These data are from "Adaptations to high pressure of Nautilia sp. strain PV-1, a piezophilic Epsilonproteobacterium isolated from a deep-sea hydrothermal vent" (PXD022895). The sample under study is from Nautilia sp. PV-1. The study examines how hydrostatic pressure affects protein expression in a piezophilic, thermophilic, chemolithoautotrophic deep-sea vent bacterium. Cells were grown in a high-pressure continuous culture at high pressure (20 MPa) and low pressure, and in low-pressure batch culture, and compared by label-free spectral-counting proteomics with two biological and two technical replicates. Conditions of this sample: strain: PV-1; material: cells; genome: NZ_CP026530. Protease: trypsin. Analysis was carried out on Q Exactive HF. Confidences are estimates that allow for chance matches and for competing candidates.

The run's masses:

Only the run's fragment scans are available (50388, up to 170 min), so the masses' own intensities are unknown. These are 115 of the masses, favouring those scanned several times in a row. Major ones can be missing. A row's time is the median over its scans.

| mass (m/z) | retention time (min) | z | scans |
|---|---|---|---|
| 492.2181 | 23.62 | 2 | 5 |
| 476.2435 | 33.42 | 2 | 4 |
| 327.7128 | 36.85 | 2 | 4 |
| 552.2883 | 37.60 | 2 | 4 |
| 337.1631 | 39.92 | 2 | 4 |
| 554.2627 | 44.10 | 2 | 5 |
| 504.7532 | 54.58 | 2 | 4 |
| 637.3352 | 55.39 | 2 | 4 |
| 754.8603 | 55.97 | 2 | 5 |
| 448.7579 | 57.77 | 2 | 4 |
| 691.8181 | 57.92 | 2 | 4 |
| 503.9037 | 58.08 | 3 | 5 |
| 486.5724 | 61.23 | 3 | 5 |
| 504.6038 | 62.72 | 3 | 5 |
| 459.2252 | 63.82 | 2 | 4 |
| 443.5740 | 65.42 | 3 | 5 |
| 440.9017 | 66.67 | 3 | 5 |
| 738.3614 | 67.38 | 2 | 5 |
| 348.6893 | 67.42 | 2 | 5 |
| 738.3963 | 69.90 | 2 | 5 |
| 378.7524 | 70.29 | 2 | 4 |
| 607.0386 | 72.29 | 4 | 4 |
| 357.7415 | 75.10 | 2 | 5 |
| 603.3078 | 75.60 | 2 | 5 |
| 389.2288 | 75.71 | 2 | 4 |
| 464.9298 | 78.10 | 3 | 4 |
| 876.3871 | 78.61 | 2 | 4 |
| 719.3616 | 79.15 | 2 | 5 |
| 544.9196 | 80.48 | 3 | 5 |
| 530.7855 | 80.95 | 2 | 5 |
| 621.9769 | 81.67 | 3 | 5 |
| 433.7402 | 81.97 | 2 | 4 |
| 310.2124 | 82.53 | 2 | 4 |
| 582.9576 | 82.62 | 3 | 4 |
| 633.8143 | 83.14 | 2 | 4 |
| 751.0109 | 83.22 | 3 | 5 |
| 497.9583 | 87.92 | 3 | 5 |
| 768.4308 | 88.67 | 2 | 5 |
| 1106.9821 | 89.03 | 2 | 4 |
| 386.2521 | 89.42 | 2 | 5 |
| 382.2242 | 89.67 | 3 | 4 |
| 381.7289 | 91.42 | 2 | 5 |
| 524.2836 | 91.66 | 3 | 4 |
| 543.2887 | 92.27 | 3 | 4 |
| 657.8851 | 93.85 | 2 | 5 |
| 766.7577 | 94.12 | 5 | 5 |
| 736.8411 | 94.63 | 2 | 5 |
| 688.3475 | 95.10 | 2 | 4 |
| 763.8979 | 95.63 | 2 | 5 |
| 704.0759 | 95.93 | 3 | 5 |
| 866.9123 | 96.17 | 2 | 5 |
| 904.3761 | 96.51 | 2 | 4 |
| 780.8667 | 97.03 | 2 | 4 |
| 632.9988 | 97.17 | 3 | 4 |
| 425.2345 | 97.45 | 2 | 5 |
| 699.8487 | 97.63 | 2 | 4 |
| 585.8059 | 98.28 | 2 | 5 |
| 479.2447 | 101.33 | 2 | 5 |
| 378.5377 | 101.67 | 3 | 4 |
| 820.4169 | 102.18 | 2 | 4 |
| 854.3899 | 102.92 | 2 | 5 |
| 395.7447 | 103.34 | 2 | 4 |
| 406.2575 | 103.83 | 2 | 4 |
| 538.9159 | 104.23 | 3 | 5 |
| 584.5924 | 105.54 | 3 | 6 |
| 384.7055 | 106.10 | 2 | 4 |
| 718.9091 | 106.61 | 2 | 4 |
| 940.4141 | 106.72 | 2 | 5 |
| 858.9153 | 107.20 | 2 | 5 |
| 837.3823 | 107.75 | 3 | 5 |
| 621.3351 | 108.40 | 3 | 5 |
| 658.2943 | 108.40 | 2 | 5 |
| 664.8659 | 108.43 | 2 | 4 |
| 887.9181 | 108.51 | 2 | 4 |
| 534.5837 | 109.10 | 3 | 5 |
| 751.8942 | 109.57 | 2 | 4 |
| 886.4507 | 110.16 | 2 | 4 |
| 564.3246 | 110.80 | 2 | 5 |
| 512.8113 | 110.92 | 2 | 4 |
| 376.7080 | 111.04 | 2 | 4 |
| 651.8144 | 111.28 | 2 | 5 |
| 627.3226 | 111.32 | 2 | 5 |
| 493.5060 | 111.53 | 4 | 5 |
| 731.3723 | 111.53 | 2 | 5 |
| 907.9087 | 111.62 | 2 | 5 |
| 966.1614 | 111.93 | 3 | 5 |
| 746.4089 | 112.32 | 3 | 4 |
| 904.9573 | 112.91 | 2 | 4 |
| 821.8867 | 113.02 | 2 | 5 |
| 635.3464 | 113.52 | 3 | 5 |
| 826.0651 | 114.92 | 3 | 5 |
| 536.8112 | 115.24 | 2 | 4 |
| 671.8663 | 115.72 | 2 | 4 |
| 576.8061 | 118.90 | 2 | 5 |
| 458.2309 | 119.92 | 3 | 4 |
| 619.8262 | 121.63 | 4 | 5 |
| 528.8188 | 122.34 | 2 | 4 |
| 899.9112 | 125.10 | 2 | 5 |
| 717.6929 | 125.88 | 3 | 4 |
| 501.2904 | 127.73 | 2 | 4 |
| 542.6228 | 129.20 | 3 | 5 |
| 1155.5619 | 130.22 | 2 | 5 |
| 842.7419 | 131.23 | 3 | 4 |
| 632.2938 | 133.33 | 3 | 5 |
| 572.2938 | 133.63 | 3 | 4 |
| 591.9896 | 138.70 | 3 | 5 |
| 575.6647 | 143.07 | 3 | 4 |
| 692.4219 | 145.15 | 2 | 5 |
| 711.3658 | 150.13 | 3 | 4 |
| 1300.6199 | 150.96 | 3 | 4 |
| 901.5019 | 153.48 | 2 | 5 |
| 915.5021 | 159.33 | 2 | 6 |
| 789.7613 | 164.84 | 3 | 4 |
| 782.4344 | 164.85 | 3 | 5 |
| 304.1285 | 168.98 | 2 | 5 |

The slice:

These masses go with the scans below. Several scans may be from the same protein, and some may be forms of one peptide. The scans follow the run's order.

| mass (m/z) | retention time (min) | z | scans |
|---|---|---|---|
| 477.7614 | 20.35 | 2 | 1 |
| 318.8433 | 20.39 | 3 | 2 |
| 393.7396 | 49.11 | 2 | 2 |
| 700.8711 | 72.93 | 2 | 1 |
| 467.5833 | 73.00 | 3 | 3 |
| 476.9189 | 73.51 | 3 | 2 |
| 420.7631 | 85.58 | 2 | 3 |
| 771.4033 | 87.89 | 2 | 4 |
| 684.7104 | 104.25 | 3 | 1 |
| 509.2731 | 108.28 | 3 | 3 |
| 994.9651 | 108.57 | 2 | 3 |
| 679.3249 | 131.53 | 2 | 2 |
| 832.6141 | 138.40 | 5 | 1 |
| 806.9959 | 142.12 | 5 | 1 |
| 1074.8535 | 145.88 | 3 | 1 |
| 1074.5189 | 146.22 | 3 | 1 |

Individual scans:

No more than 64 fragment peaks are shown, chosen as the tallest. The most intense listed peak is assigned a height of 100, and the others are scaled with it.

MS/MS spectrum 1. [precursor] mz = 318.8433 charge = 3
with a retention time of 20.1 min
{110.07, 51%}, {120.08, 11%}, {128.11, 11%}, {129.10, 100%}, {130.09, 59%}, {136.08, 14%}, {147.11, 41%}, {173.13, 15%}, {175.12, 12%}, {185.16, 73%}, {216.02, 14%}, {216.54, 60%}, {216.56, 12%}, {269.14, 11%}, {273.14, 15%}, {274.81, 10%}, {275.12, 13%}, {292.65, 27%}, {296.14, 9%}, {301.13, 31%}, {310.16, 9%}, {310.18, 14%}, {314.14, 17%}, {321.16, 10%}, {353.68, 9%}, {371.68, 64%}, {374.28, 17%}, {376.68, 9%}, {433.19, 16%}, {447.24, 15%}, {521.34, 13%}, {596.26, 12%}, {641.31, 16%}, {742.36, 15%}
Interpretation: LVTGHHYK
Certainty: confident, 99%
Other candidates: none in contention
Peaks accounted for: 147.11 -> y1, 310.18 -> y2, 447.24 -> y3, 292.65 -> y4²⁺, 641.31 -> y5, 321.16 -> y5²⁺, 742.36 -> y6, 371.68 -> y6²⁺, 129.10 -> y1-H2O, 130.09 -> y1-NH3, 185.16 -> a2, 273.14 -> HY-CO internal, 275.12 -> HH internal, 296.14 -> TGH internal, 301.13 -> HY internal, 433.19 -> TGHH internal, 110.07 -> imm. H, 136.08 -> imm. Y

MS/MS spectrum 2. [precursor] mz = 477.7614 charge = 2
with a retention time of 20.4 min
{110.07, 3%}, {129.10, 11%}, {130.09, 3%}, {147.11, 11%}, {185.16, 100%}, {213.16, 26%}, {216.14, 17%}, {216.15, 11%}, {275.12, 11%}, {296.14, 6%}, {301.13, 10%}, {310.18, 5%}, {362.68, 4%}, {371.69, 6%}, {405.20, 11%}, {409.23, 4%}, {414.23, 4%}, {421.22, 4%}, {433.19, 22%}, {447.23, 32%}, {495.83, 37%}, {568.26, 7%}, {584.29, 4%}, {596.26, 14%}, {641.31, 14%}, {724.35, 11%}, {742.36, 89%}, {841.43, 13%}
The same neutral mass as scan 1, at another charge and at about the same time. Shared peaks include that scan's y1, y2, y3, y5, y6 and y6²⁺.
Interpretation: LVTGHHYK
Certainty: confident, 99%
Other candidates: none in contention
Peaks accounted for: 147.11 -> y1, 310.18 -> y2, 447.23 -> y3, 584.29 -> y4, 641.31 -> y5, 742.36 -> y6, 371.69 -> y6²⁺, 841.43 -> y7, 421.22 -> y7²⁺, 213.16 -> b2, 129.10 -> y1-H2O, 130.09 -> y1-NH3, 724.35 -> y6-H2O, 362.68 -> y6-H2O²⁺, 185.16 -> a2, 275.12 -> HH internal, 296.14 -> TGH internal, 301.13 -> HY internal, 433.19 -> TGHH internal, 110.07 -> imm. H

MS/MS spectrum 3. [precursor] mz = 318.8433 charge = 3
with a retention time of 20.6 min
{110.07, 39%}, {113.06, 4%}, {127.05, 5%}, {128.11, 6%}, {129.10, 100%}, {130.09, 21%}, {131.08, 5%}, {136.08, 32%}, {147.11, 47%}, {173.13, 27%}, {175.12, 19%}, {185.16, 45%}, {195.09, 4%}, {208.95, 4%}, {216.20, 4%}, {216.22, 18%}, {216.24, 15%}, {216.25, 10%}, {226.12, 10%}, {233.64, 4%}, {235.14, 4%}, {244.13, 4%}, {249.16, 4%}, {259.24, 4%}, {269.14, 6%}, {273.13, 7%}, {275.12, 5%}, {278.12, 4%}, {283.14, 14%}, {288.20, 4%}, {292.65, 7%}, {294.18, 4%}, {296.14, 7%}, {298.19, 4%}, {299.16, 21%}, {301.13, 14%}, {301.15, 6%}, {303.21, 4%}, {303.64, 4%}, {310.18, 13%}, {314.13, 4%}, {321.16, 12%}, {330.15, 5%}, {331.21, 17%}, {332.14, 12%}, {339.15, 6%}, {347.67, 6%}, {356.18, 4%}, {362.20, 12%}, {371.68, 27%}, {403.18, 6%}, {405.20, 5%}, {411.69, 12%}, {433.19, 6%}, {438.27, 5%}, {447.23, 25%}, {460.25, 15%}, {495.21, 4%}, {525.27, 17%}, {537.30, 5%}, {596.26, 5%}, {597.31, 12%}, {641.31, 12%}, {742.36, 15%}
Same precursor as scan 1 and at about the same time. Recurring here: that scan's y1, y2, y3, y4²⁺, y5, y5²⁺, y6 and y6²⁺.
Interpretation: LVTGHHYK
Certainty: confident, 99%
Other candidates: none in contention
Peaks accounted for: 147.11 -> y1, 310.18 -> y2, 447.23 -> y3, 292.65 -> y4²⁺, 641.31 -> y5, 321.16 -> y5²⁺, 742.36 -> y6, 371.68 -> y6²⁺, 129.10 -> y1-H2O, 130.09 -> y1-NH3, 185.16 -> a2, 278.12 -> TGH-H2O internal, 296.14 -> TGH internal, 332.14 -> GHH internal, 433.19 -> TGHH internal, 495.21 -> GHHY internal, 110.07 -> imm. H, 136.08 -> imm. Y

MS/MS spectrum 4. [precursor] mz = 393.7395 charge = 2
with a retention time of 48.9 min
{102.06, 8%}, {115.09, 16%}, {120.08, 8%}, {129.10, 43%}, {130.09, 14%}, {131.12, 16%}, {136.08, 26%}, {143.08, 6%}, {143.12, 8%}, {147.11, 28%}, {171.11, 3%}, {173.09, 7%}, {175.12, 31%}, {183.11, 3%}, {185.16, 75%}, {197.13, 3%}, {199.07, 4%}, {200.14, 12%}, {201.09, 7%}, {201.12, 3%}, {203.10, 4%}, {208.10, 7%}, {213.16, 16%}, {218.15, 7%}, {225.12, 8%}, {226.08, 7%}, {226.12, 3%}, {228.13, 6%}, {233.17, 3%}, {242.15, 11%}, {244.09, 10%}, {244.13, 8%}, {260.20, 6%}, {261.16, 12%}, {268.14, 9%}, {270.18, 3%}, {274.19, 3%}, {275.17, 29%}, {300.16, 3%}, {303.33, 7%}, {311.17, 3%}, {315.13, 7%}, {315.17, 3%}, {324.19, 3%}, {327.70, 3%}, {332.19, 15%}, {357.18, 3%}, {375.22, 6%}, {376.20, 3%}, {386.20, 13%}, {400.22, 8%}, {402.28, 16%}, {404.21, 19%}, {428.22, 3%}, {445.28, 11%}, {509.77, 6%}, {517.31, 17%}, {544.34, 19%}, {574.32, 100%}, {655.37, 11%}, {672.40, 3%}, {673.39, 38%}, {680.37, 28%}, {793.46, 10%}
Interpretation: IVGIEGAK
Certainty: confident, 99%
Other candidates: none in contention
Peaks accounted for: 147.11 -> y1, 218.15 -> y2, 275.17 -> y3, 404.21 -> y4, 574.32 -> y6, 673.39 -> y7, 213.16 -> b2, 270.18 -> b3, 129.10 -> y1-H2O, 130.09 -> y1-NH3, 200.14 -> y2-H2O, 201.12 -> y2-NH3, 386.20 -> y4-H2O, 655.37 -> y7-H2O, 185.16 -> a2, 143.12 -> GI-CO internal, 171.11 -> GI internal, 300.16 -> GIE internal, 357.18 -> GIEG internal, 102.06 -> imm. E

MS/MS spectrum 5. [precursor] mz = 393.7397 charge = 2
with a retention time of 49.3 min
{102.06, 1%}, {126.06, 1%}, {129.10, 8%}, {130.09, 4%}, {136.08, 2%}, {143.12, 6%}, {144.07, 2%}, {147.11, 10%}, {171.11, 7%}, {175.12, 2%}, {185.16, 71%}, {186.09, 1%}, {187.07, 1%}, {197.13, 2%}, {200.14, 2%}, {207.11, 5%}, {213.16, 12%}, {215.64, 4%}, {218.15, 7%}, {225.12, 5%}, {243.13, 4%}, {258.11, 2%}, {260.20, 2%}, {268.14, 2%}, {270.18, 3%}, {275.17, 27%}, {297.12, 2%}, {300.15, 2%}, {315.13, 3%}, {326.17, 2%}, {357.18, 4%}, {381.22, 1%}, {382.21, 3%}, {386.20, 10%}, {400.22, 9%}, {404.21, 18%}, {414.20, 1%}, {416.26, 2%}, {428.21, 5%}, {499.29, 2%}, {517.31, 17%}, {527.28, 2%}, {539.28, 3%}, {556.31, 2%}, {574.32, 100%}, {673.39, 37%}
The same precursor as scan 4 and at about the same time. The peaks in common include scan 4's b2, b3, y1, y2, y3, y4, y6 and y7.
Interpretation: IVGIEGAK
Certainty: confident, 99%
Other candidates: none in contention
Peaks accounted for: 147.11 -> y1, 218.15 -> y2, 275.17 -> y3, 404.21 -> y4, 574.32 -> y6, 673.39 -> y7, 213.16 -> b2, 270.18 -> b3, 129.10 -> y1-H2O, 130.09 -> y1-NH3, 200.14 -> y2-H2O, 386.20 -> y4-H2O, 499.29 -> y5-H2O, 556.31 -> y6-H2O, 185.16 -> a2, 143.12 -> GI-CO internal, 171.11 -> GI internal, 187.07 -> EG internal, 225.12 -> IE-H2O internal, 243.13 -> IE internal, 258.11 -> EGA internal, 300.15 -> GIE internal, 357.18 -> GIEG internal, 102.06 -> imm. E

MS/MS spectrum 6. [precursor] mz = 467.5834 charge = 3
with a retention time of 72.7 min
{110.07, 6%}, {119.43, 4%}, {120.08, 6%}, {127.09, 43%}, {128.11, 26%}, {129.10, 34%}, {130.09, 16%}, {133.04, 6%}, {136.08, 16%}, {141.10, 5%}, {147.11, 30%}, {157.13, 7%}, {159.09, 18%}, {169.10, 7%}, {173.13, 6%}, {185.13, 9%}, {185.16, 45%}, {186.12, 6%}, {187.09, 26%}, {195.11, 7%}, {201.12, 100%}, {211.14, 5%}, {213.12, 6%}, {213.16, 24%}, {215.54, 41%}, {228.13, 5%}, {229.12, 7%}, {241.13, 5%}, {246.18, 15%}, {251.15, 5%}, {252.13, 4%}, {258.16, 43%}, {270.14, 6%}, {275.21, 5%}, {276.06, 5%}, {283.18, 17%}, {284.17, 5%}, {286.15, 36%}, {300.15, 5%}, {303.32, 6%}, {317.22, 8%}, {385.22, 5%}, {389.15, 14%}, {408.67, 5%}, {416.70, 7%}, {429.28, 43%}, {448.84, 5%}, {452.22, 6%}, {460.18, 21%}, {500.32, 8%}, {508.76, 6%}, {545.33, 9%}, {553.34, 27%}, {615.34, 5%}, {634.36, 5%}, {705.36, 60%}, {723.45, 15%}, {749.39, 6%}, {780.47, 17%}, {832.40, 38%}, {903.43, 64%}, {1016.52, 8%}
Interpretation: VWVIAGC(+57.02)DAPGKK
Certainty: confident, 99%
Other candidates: none in contention
Peaks accounted for: 147.11 -> y1, 275.21 -> y2, 429.28 -> y4, 500.32 -> y5, 615.34 -> y6, 832.40 -> y8, 416.70 -> y8²⁺, 903.43 -> y9, 452.22 -> y9²⁺, 1016.52 -> y10, 508.76 -> y10²⁺, 286.15 -> b2, 385.22 -> b3, 129.10 -> y1-H2O, 130.09 -> y1-NH3, 258.16 -> a2, 283.18 -> PGK internal, 133.04 -> imm. C(cam), 159.09 -> imm. W

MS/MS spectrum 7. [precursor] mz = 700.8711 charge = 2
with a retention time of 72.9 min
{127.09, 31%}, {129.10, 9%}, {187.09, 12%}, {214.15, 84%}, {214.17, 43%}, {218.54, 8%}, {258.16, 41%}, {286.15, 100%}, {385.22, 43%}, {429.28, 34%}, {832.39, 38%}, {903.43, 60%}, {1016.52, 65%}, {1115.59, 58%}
Same neutral mass as scan 6, at another charge and at about the same time. Recurring here: that scan's b2, b3, y4, y8, y9 and y10.
Interpretation: VWVIAGC(+57.02)DAPGKK
Certainty: probable, 90%
Other candidates: none in contention
Peaks accounted for: 429.28 -> y4, 832.39 -> y8, 903.43 -> y9, 1016.52 -> y10, 1115.59 -> y11, 286.15 -> b2, 385.22 -> b3, 129.10 -> y1-H2O, 258.16 -> a2

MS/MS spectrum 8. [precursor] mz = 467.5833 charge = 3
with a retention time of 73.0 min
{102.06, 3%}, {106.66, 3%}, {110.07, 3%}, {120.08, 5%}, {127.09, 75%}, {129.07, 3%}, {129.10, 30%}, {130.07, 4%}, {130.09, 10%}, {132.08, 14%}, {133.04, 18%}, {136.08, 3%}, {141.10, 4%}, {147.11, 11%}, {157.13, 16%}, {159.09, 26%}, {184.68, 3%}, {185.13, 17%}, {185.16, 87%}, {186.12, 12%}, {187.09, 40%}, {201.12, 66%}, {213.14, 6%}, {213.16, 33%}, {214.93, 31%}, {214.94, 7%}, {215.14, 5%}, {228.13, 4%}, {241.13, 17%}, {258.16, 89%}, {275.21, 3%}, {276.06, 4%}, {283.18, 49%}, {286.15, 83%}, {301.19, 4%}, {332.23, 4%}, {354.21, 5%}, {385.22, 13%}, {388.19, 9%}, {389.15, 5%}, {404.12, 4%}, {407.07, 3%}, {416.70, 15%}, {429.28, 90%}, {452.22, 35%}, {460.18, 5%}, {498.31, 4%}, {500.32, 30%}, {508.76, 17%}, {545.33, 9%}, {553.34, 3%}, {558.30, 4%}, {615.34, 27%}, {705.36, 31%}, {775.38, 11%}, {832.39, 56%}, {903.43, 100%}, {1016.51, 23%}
Same precursor as scan 6 and at about the same time. Recurring here: scan 6's y5, y6, y8, y8²⁺, y9, y9²⁺, y10 and y10²⁺.
Interpretation: VWVIAGC(+57.02)DAPGKK
Certainty: confident, 99%
Other candidates: none in contention
Peaks accounted for: 147.11 -> y1, 275.21 -> y2, 332.23 -> y3, 429.28 -> y4, 215.14 -> y4²⁺, 500.32 -> y5, 615.34 -> y6, 775.38 -> y7, 388.19 -> y7²⁺, 832.39 -> y8, 416.70 -> y8²⁺, 903.43 -> y9, 452.22 -> y9²⁺, 1016.51 -> y10, 508.76 -> y10²⁺, 558.30 -> y11²⁺, 286.15 -> b2, 385.22 -> b3, 498.31 -> b4, 129.10 -> y1-H2O, 130.09 -> y1-NH3, 258.16 -> a2, 129.07 -> AG internal, 157.13 -> IA-CO internal, 185.13 -> IA internal, 185.16 -> VI-CO internal, 186.12 -> GK internal, 213.16 -> VI internal, 276.06 -> C(+57.02)D internal, 283.18 -> PGK internal, 354.21 -> APGK internal, 404.12 -> AGC(+57.02)D internal, 133.04 -> imm. C(cam), 159.09 -> imm. W

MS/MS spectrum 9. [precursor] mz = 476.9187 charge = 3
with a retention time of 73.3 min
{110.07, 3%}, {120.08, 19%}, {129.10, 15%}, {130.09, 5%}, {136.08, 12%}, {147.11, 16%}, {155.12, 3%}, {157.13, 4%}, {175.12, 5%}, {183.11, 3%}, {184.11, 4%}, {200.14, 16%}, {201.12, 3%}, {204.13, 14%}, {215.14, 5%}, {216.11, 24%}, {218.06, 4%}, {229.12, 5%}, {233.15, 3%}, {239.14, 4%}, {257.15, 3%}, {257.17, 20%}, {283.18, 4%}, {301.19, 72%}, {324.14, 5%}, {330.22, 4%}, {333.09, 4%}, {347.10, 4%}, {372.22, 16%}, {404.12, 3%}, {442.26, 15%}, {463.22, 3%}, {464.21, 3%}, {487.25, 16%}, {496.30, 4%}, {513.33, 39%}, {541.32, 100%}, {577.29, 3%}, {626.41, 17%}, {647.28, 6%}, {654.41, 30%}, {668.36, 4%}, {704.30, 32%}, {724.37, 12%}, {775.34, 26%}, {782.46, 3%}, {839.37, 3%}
Interpretation: RVWVIAGC(+57.02)DAPGK
Certainty: confident, 99%
Other candidates: none in contention
Peaks accounted for: 147.11 -> y1, 204.13 -> y2, 301.19 -> y3, 372.22 -> y4, 487.25 -> y5, 647.28 -> y6, 324.14 -> y6²⁺, 704.30 -> y7, 775.34 -> y8, 442.26 -> b3, 541.32 -> b4, 654.41 -> b5, 129.10 -> y1-H2O, 130.09 -> y1-NH3, 283.18 -> y3-H2O, 120.08 -> b2-NH3²⁺, 513.33 -> a4, 626.41 -> a5, 218.06 -> GC(+57.02) internal, 333.09 -> GC(+57.02)D internal, 347.10 -> C(+57.02)DA internal, 404.12 -> AGC(+57.02)D internal

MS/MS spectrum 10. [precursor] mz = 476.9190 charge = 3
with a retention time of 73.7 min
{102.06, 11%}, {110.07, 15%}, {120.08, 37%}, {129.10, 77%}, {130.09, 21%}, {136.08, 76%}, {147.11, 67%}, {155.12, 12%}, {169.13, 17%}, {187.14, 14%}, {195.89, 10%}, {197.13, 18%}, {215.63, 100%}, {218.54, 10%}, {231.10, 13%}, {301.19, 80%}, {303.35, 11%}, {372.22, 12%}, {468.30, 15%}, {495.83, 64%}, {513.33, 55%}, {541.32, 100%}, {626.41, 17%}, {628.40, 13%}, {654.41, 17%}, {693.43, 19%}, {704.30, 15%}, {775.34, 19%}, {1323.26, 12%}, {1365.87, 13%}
Same precursor as scan 9 and at about the same time. Recurring here: that scan's b4, b5, y1, y3, y4, y7 and y8.
Interpretation: RVWVIAGC(+57.02)DAPGK
Certainty: confident, 99%
Other candidates: none in contention
Peaks accounted for: 147.11 -> y1, 301.19 -> y3, 372.22 -> y4, 704.30 -> y7, 775.34 -> y8, 541.32 -> b4, 654.41 -> b5, 129.10 -> y1-H2O, 130.09 -> y1-NH3, 120.08 -> b2-NH3²⁺, 513.33 -> a4, 626.41 -> a5

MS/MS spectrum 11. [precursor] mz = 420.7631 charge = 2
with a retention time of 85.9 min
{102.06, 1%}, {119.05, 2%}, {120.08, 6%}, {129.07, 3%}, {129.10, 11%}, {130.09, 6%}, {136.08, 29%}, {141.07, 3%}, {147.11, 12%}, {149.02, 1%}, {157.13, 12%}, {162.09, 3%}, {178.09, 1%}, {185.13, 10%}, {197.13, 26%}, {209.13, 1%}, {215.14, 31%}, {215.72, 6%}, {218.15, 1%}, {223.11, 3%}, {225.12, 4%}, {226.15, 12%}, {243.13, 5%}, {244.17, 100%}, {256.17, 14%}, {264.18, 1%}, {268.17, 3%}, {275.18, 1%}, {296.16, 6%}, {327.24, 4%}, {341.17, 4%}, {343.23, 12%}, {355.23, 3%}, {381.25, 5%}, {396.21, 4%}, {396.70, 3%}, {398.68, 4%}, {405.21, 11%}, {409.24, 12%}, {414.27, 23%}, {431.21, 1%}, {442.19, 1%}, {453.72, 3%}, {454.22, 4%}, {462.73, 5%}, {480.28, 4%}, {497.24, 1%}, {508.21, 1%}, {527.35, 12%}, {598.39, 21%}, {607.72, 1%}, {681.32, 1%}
Interpretation: ELALAVPK
Certainty: confident, 99%
Other candidates: none in contention
Peaks accounted for: 147.11 -> y1, 244.17 -> y2, 343.23 -> y3, 414.27 -> y4, 527.35 -> y5, 264.18 -> y5²⁺, 598.39 -> y6, 243.13 -> b2, 129.10 -> y1-H2O, 130.09 -> y1-NH3, 226.15 -> y2-H2O, 225.12 -> b2-H2O, 296.16 -> b3-H2O, 409.24 -> b4-H2O, 480.28 -> b5-H2O, 102.06 -> a1, 215.14 -> a2, 157.13 -> LA-CO internal, 185.13 -> LA internal, 197.13 -> VP internal, 256.17 -> ALA internal, 268.17 -> AVP internal, 355.23 -> ALAV internal, 381.25 -> LAVP internal

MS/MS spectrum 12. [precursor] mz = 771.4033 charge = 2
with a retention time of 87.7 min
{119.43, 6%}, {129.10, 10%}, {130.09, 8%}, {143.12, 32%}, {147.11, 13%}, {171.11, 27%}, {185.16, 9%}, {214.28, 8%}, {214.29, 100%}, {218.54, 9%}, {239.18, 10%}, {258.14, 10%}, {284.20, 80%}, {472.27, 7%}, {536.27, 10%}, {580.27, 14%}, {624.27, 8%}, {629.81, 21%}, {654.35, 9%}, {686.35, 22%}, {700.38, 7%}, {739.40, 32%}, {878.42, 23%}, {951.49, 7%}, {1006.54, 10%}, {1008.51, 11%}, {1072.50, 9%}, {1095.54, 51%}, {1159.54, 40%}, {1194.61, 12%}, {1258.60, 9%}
Interpretation: GILVSGHNLDM(+15.99)LEK
Certainty: confident, 99%
Other candidates: none in contention
Peaks accounted for: 147.11 -> y1, 536.27 -> y4, 878.42 -> y7, 1072.50 -> y9, 1159.54 -> y10, 580.27 -> y10²⁺, 1258.60 -> y11, 629.81 -> y11²⁺, 686.35 -> y12²⁺, 171.11 -> b2, 284.20 -> b3, 1006.54 -> b10, 129.10 -> y1-H2O, 130.09 -> y1-NH3, 258.14 -> y2-H2O, 472.27 -> y4-CH4SO, 951.49 -> y8-CH4SO, 1008.51 -> y9-CH4SO, 1095.54 -> y10-CH4SO, 1194.61 -> y11-CH4SO, 654.35 -> y12-CH4SO²⁺, 143.12 -> a2, 739.40 -> parent-CH4SO²⁺

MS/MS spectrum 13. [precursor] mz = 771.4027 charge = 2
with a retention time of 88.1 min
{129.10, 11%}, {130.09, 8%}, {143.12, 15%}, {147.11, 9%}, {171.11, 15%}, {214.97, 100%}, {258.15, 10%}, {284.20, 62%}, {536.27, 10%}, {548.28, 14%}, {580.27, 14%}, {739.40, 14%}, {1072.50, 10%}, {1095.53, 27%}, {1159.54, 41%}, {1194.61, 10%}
The same precursor as scan 12 and at about the same time. Recurring here: scan 12's b2, b3, y1, y4, y9, y10 and y10²⁺.
Interpretation: GILVSGHNLDM(+15.99)LEK
Certainty: probable, 90%
Other candidates: none in contention
Peaks accounted for: 147.11 -> y1, 536.27 -> y4, 1072.50 -> y9, 1159.54 -> y10, 580.27 -> y10²⁺, 171.11 -> b2, 284.20 -> b3, 129.10 -> y1-H2O, 130.09 -> y1-NH3, 258.15 -> y2-H2O, 1095.53 -> y10-CH4SO, 548.28 -> y10-CH4SO²⁺, 1194.61 -> y11-CH4SO, 143.12 -> a2, 739.40 -> parent-CH4SO²⁺

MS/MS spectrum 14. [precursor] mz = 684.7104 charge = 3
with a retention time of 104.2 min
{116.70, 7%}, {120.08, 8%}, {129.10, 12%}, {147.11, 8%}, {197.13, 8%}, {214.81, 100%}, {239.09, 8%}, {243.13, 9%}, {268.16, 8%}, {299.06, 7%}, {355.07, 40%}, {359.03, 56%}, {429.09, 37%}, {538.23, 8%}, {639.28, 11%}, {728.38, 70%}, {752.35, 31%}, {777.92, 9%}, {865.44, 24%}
Interpretation: ELALAVPKDHIIITSSC(+57.02)GK
Certainty: probable, 90%
Other candidates: none in contention
Peaks accounted for: 147.11 -> y1, 538.23 -> y5, 639.28 -> y6, 752.35 -> y7, 865.44 -> y8, 728.38 -> y13²⁺, 777.92 -> y14²⁺, 243.13 -> b2, 129.10 -> y1-H2O, 268.16 -> AVP internal

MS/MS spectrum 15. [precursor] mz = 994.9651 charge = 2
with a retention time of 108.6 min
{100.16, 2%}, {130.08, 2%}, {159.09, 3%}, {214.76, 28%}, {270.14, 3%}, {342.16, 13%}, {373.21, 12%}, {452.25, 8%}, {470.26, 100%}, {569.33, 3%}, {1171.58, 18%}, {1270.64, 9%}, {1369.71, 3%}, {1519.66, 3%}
Interpretation: WN(+0.98)GTC(+57.02)VVNTNC(+57.02)IVPPEK
Certainty: probable, 90%
Other candidates: none in contention
Peaks accounted for: 373.21 -> y3, 470.26 -> y4, 569.33 -> y5, 1171.58 -> y10, 1270.64 -> y11, 1369.71 -> y12, 1519.66 -> b13, 452.25 -> y4-H2O, 159.09 -> imm. W

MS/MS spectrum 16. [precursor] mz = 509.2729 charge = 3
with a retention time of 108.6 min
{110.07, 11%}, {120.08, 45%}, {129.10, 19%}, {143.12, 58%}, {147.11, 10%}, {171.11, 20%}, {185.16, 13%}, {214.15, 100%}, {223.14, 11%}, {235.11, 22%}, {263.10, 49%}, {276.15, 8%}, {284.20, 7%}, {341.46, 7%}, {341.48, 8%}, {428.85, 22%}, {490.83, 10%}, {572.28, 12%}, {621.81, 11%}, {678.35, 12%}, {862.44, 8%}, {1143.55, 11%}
Relative to scan 13, this peptide measures about 15.99 Da lighter. The peaks in common include scan 13's b2, b3 and y1. Shifted by that mass, divided by the ion's charge: scan 13's y10 to 1143.55, y10²⁺ to 572.28.
Interpretation: GILVSGHNLDMLEK
Certainty: probable, 90%
Other candidates: none in contention
Peaks accounted for: 147.11 -> y1, 276.15 -> y2, 862.44 -> y7, 1143.55 -> y10, 572.28 -> y10²⁺, 621.81 -> y11²⁺, 678.35 -> y12²⁺, 171.11 -> b2, 284.20 -> b3, 129.10 -> y1-H2O, 143.12 -> a2, 110.07 -> imm. H

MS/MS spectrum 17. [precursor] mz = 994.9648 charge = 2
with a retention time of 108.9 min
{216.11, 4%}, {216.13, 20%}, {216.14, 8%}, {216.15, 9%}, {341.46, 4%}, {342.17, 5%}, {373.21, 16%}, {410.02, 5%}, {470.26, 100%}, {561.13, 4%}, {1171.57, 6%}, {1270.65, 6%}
The same precursor as scan 15 and at about the same time. The peaks in common include that scan's y3, y4, y10 and y11.
Interpretation: WN(+0.98)GTC(+57.02)VVNTNC(+57.02)IVPPEK
Certainty: probable, 90%
Other candidates: none in contention
Peaks accounted for: 373.21 -> y3, 470.26 -> y4, 1171.57 -> y10, 1270.65 -> y11

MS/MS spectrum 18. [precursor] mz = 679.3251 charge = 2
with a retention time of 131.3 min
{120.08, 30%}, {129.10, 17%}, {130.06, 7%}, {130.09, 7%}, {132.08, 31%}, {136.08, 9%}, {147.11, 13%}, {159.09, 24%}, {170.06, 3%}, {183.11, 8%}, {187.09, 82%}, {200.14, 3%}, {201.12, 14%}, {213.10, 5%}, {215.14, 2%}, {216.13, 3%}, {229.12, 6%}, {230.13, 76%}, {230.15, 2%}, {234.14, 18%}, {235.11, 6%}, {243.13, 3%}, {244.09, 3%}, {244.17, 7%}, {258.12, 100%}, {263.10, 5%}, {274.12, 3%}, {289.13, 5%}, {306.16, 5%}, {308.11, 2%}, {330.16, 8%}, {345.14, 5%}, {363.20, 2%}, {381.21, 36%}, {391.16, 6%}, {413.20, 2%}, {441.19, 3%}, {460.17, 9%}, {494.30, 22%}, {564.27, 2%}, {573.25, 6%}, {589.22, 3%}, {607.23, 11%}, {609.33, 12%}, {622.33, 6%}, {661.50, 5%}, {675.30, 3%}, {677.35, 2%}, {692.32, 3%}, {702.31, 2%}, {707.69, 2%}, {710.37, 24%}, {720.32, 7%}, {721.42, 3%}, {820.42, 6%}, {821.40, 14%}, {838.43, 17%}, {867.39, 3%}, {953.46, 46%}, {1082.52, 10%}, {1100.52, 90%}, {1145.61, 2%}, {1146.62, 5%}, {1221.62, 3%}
Interpretation: AWFDQTDIFSK
Certainty: confident, 99%
Other candidates: none in contention
Peaks accounted for: 147.11 -> y1, 234.14 -> y2, 381.21 -> y3, 494.30 -> y4, 609.33 -> y5, 710.37 -> y6, 838.43 -> y7, 953.46 -> y8, 1100.52 -> y9, 258.12 -> b2, 129.10 -> y1-H2O, 130.09 -> y1-NH3, 216.13 -> y2-H2O, 363.20 -> y3-H2O, 820.42 -> y7-H2O, 821.40 -> y7-NH3, 1082.52 -> y9-H2O, 230.13 -> a2, 201.12 -> DI-CO internal, 229.12 -> DI internal, 235.11 -> FS internal, 244.09 -> DQ internal, 263.10 -> FD internal, 330.16 -> TDI internal, 345.14 -> DQT internal, 391.16 -> FDQ internal, 460.17 -> DQTD internal, 120.08 -> imm. F, 159.09 -> imm. W

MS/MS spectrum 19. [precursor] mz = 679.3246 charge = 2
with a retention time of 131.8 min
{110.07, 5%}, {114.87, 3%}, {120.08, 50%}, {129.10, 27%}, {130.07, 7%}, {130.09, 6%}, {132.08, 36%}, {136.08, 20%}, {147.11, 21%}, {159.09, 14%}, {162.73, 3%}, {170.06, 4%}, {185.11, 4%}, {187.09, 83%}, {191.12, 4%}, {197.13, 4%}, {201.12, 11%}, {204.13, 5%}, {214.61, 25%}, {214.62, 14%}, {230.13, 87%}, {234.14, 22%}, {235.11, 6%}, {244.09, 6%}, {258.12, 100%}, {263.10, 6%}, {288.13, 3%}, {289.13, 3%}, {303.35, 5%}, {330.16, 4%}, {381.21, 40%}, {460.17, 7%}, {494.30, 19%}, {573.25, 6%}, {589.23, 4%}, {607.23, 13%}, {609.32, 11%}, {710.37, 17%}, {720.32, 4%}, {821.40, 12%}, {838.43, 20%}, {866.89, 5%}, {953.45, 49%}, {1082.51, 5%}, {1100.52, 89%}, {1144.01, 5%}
The same precursor as scan 18 and at about the same time. Shared peaks include scan 18's y2, y3, y4, y5, y6, y7, y8 and y9.
Interpretation: AWFDQTDIFSK
Certainty: confident, 99%
Other candidates: none in contention
Peaks accounted for: 147.11 -> y1, 234.14 -> y2, 381.21 -> y3, 494.30 -> y4, 609.32 -> y5, 710.37 -> y6, 838.43 -> y7, 953.45 -> y8, 1100.52 -> y9, 258.12 -> b2, 129.10 -> y1-H2O, 130.09 -> y1-NH3, 821.40 -> y7-NH3, 1082.51 -> y9-H2O, 230.13 -> a2, 235.11 -> FS internal, 244.09 -> DQ internal, 263.10 -> FD internal, 330.16 -> TDI internal, 460.17 -> DQTD internal, 120.08 -> imm. F, 159.09 -> imm. W

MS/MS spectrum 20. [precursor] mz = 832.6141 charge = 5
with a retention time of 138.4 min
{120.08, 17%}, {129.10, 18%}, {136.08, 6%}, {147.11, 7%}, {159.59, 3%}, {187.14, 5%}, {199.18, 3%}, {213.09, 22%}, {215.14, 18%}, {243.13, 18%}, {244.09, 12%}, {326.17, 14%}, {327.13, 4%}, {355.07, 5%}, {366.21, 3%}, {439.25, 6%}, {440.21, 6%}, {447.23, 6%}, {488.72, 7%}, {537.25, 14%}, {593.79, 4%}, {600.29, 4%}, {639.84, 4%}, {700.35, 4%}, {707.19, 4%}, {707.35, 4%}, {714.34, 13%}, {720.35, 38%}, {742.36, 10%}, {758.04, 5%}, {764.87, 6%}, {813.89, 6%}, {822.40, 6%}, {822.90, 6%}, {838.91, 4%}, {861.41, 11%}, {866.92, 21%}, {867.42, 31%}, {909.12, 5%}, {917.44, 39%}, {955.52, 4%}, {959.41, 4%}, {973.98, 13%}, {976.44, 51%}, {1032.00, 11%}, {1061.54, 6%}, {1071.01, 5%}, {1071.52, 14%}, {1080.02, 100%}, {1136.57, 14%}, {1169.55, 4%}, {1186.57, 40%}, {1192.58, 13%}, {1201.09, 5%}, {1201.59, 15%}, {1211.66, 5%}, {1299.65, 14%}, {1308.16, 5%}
Interpretation: KIENDNFDPLIDQTLELPDITGFDSDEKLVTGHHYK with an M+2 precursor
Certainty: confident, 99%
Other candidates: none in contention
Peaks accounted for: 147.11 -> y1, 447.23 -> y3, 742.36 -> y6, 1211.66 -> y10, 707.35 -> y12²⁺, 764.87 -> y13²⁺, 866.92 -> y15²⁺, 917.44 -> y16²⁺, 973.98 -> y17²⁺, 1080.02 -> y19²⁺, 720.35 -> y19³⁺, 1136.57 -> y20²⁺, 758.04 -> y20³⁺, 1201.09 -> y21²⁺, 1308.16 -> y23²⁺, 600.29 -> b5, 714.34 -> b6, 861.41 -> b7, 976.44 -> b8, 488.72 -> b8²⁺, 537.25 -> b9²⁺, 1186.57 -> b10, 593.79 -> b10²⁺, 1299.65 -> b11, 822.40 -> b14²⁺, 129.10 -> y1-H2O, 1071.01 -> y19-H2O²⁺, 1071.52 -> y19-NH3²⁺, 1192.58 -> y21-NH3²⁺, 959.41 -> b8-NH3, 1169.55 -> b10-NH3, 813.89 -> b14-NH3²⁺, 187.14 -> TL-CO internal, 213.09 -> DP internal, 215.14 -> TL internal, 243.13 -> IE internal, 244.09 -> EN internal, 326.17 -> DPL internal, 439.25 -> DPLI internal, 120.08 -> imm. F, 136.08 -> imm. Y, 822.90 -> b14²⁺ isotope, 867.42 -> y15²⁺ isotope, 1201.59 -> y21²⁺ isotope

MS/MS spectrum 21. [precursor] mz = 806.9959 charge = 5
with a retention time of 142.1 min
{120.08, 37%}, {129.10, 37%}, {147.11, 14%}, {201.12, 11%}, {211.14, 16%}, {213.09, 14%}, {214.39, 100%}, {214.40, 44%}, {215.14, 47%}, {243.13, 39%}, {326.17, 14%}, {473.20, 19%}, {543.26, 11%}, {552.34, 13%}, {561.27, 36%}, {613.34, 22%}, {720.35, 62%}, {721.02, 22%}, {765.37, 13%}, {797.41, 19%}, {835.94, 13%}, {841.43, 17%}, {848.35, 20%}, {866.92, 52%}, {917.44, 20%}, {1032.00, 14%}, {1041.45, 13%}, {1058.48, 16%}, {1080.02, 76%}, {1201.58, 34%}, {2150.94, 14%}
Interpretation: IENDNFDPLIDQTLELPDITGFDSDEKLVTGHHYK with an M+2 precursor
Certainty: possible, 60%
Other candidates: something else, possible, 40%
Peaks accounted for: 147.11 -> y1, 841.43 -> y7, 866.92 -> y15²⁺, 917.44 -> y16²⁺, 1080.02 -> y19²⁺, 720.35 -> y19³⁺, 243.13 -> b2, 848.35 -> b7, 1058.48 -> b9, 129.10 -> y1-H2O, 1041.45 -> b9-NH3, 215.14 -> a2, 201.12 -> VT internal, 211.14 -> PL internal, 213.09 -> DP internal, 326.17 -> DPL internal, 120.08 -> imm. F

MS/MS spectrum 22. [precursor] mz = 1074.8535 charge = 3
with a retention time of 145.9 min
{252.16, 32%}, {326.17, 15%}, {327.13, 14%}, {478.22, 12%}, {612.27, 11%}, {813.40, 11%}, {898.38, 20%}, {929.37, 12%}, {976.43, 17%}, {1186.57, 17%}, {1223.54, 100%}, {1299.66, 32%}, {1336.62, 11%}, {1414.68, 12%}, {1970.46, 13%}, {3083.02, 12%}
Interpretation: KIENDNFDPLIDQTLELPDITGFDSDEK with an M+1 precursor
Certainty: probable, 90%
Other candidates: none in contention
Peaks accounted for: 478.22 -> y4, 898.38 -> y8, 1223.54 -> y11, 612.27 -> y11²⁺, 1336.62 -> y12, 976.43 -> b8, 1186.57 -> b10, 1299.66 -> b11, 1414.68 -> b12, 813.40 -> b14-H2O²⁺, 326.17 -> DPL internal

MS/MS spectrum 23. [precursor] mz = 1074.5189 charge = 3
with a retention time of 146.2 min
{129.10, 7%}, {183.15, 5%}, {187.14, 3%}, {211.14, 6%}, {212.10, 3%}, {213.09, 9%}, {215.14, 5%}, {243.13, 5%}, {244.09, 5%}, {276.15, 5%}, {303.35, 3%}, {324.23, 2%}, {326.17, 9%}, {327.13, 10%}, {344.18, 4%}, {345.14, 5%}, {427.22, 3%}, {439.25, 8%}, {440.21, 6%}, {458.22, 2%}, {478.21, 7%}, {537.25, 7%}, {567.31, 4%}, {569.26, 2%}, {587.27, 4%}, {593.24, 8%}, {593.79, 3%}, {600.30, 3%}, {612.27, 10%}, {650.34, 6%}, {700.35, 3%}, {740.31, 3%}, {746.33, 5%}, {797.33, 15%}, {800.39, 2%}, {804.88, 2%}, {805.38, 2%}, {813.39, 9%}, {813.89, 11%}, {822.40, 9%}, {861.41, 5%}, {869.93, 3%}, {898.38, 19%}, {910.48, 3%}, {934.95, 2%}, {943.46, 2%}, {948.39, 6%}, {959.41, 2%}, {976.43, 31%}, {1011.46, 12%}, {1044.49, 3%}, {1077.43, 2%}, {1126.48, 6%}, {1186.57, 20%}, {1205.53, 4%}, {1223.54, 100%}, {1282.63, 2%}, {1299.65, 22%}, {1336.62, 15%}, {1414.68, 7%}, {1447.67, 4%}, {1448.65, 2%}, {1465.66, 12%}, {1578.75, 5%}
Interpretation: KIENDNFDPLIDQTLELPDITGFDSDEK
Certainty: confident, 99%
Other candidates: none in contention
Peaks accounted for: 276.15 -> y2, 478.21 -> y4, 593.24 -> y5, 740.31 -> y6, 797.33 -> y7, 898.38 -> y8, 1011.46 -> y9, 1126.48 -> y10, 1223.54 -> y11, 612.27 -> y11²⁺, 1336.62 -> y12, 1465.66 -> y13, 1578.75 -> y14, 600.30 -> b5, 861.41 -> b7, 976.43 -> b8, 537.25 -> b9²⁺, 1186.57 -> b10, 593.79 -> b10²⁺, 1299.65 -> b11, 1414.68 -> b12, 822.40 -> b14²⁺, 943.46 -> b16²⁺, 129.10 -> y1-H2O, 1205.53 -> y11-H2O, 1447.67 -> y13-H2O, 1448.65 -> y13-NH3, 959.41 -> b8-NH3, 1282.63 -> b11-NH3, 813.39 -> b14-H2O²⁺, 813.89 -> b14-NH3²⁺, 869.93 -> b15-H2O²⁺, 934.95 -> b16-NH3²⁺, 183.15 -> PL-CO internal, 187.14 -> TL-CO internal, 211.14 -> PL internal, 213.09 -> DP internal, 215.14 -> TL internal, 243.13 -> IE internal, 244.09 -> EN internal, 324.23 -> PLI internal, 326.17 -> DPL internal, 327.13 -> DQT-H2O internal, 344.18 -> TLE internal, 345.14 -> DQT internal, 427.22 -> PDIT internal, 439.25 -> DPLI internal, 458.22 -> IDQT internal, 567.31 -> PLIDQ internal

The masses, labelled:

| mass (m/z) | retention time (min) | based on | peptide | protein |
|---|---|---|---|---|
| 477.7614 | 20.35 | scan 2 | LVTGHHYK | hcp |
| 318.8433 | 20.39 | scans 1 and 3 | LVTGHHYK | hcp |
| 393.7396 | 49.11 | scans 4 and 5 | IVGIEGAK | hcp |
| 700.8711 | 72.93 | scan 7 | VWVIAGC(+57.02)DAPGKK | hcp |
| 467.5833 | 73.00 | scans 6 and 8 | VWVIAGC(+57.02)DAPGKK | hcp |
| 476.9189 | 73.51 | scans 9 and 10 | RVWVIAGC(+57.02)DAPGK | hcp |
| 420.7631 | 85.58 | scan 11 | ELALAVPK | hcp |
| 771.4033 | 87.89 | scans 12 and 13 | GILVSGHNLDM(+15.99)LEK | hcp |
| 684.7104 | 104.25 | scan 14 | ELALAVPKDHIIITSSC(+57.02)GK | hcp |
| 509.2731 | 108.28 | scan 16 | GILVSGHNLDMLEK | hcp |
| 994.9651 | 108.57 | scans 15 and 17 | WN(+0.98)GTC(+57.02)VVNTNC(+57.02)IVPPEK | hcp |
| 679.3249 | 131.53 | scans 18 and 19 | AWFDQTDIFSK | hcp |
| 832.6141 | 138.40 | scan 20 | KIENDNFDPLIDQTLELPDITGFDSDEKLVTGHHYK with an M+2 precursor | hcp |
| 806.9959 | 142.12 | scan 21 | IENDNFDPLIDQTLELPDITGFDSDEKLVTGHHYK with an M+2 precursor (uncertain) | hcp, if the peptide is right |
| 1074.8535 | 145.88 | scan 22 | KIENDNFDPLIDQTLELPDITGFDSDEK with an M+1 precursor | hcp |
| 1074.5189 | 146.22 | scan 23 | KIENDNFDPLIDQTLELPDITGFDSDEK | hcp |

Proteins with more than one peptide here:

- Scans 1, 2, 3, 4, 5, 6, 7, 8, 9, 10, 11, 12, 13, 14, 15, 16, 17, 18, 19, 20, 22 and 23: 11 peptides of Hydroxylamine reductase (hcp, B9LA15, Nautilia profundicola). These scans cover residues 153-166, 210-237, 253-296, 317-330 and 336-354 of its 473 residues. Scan 21 may belong here too.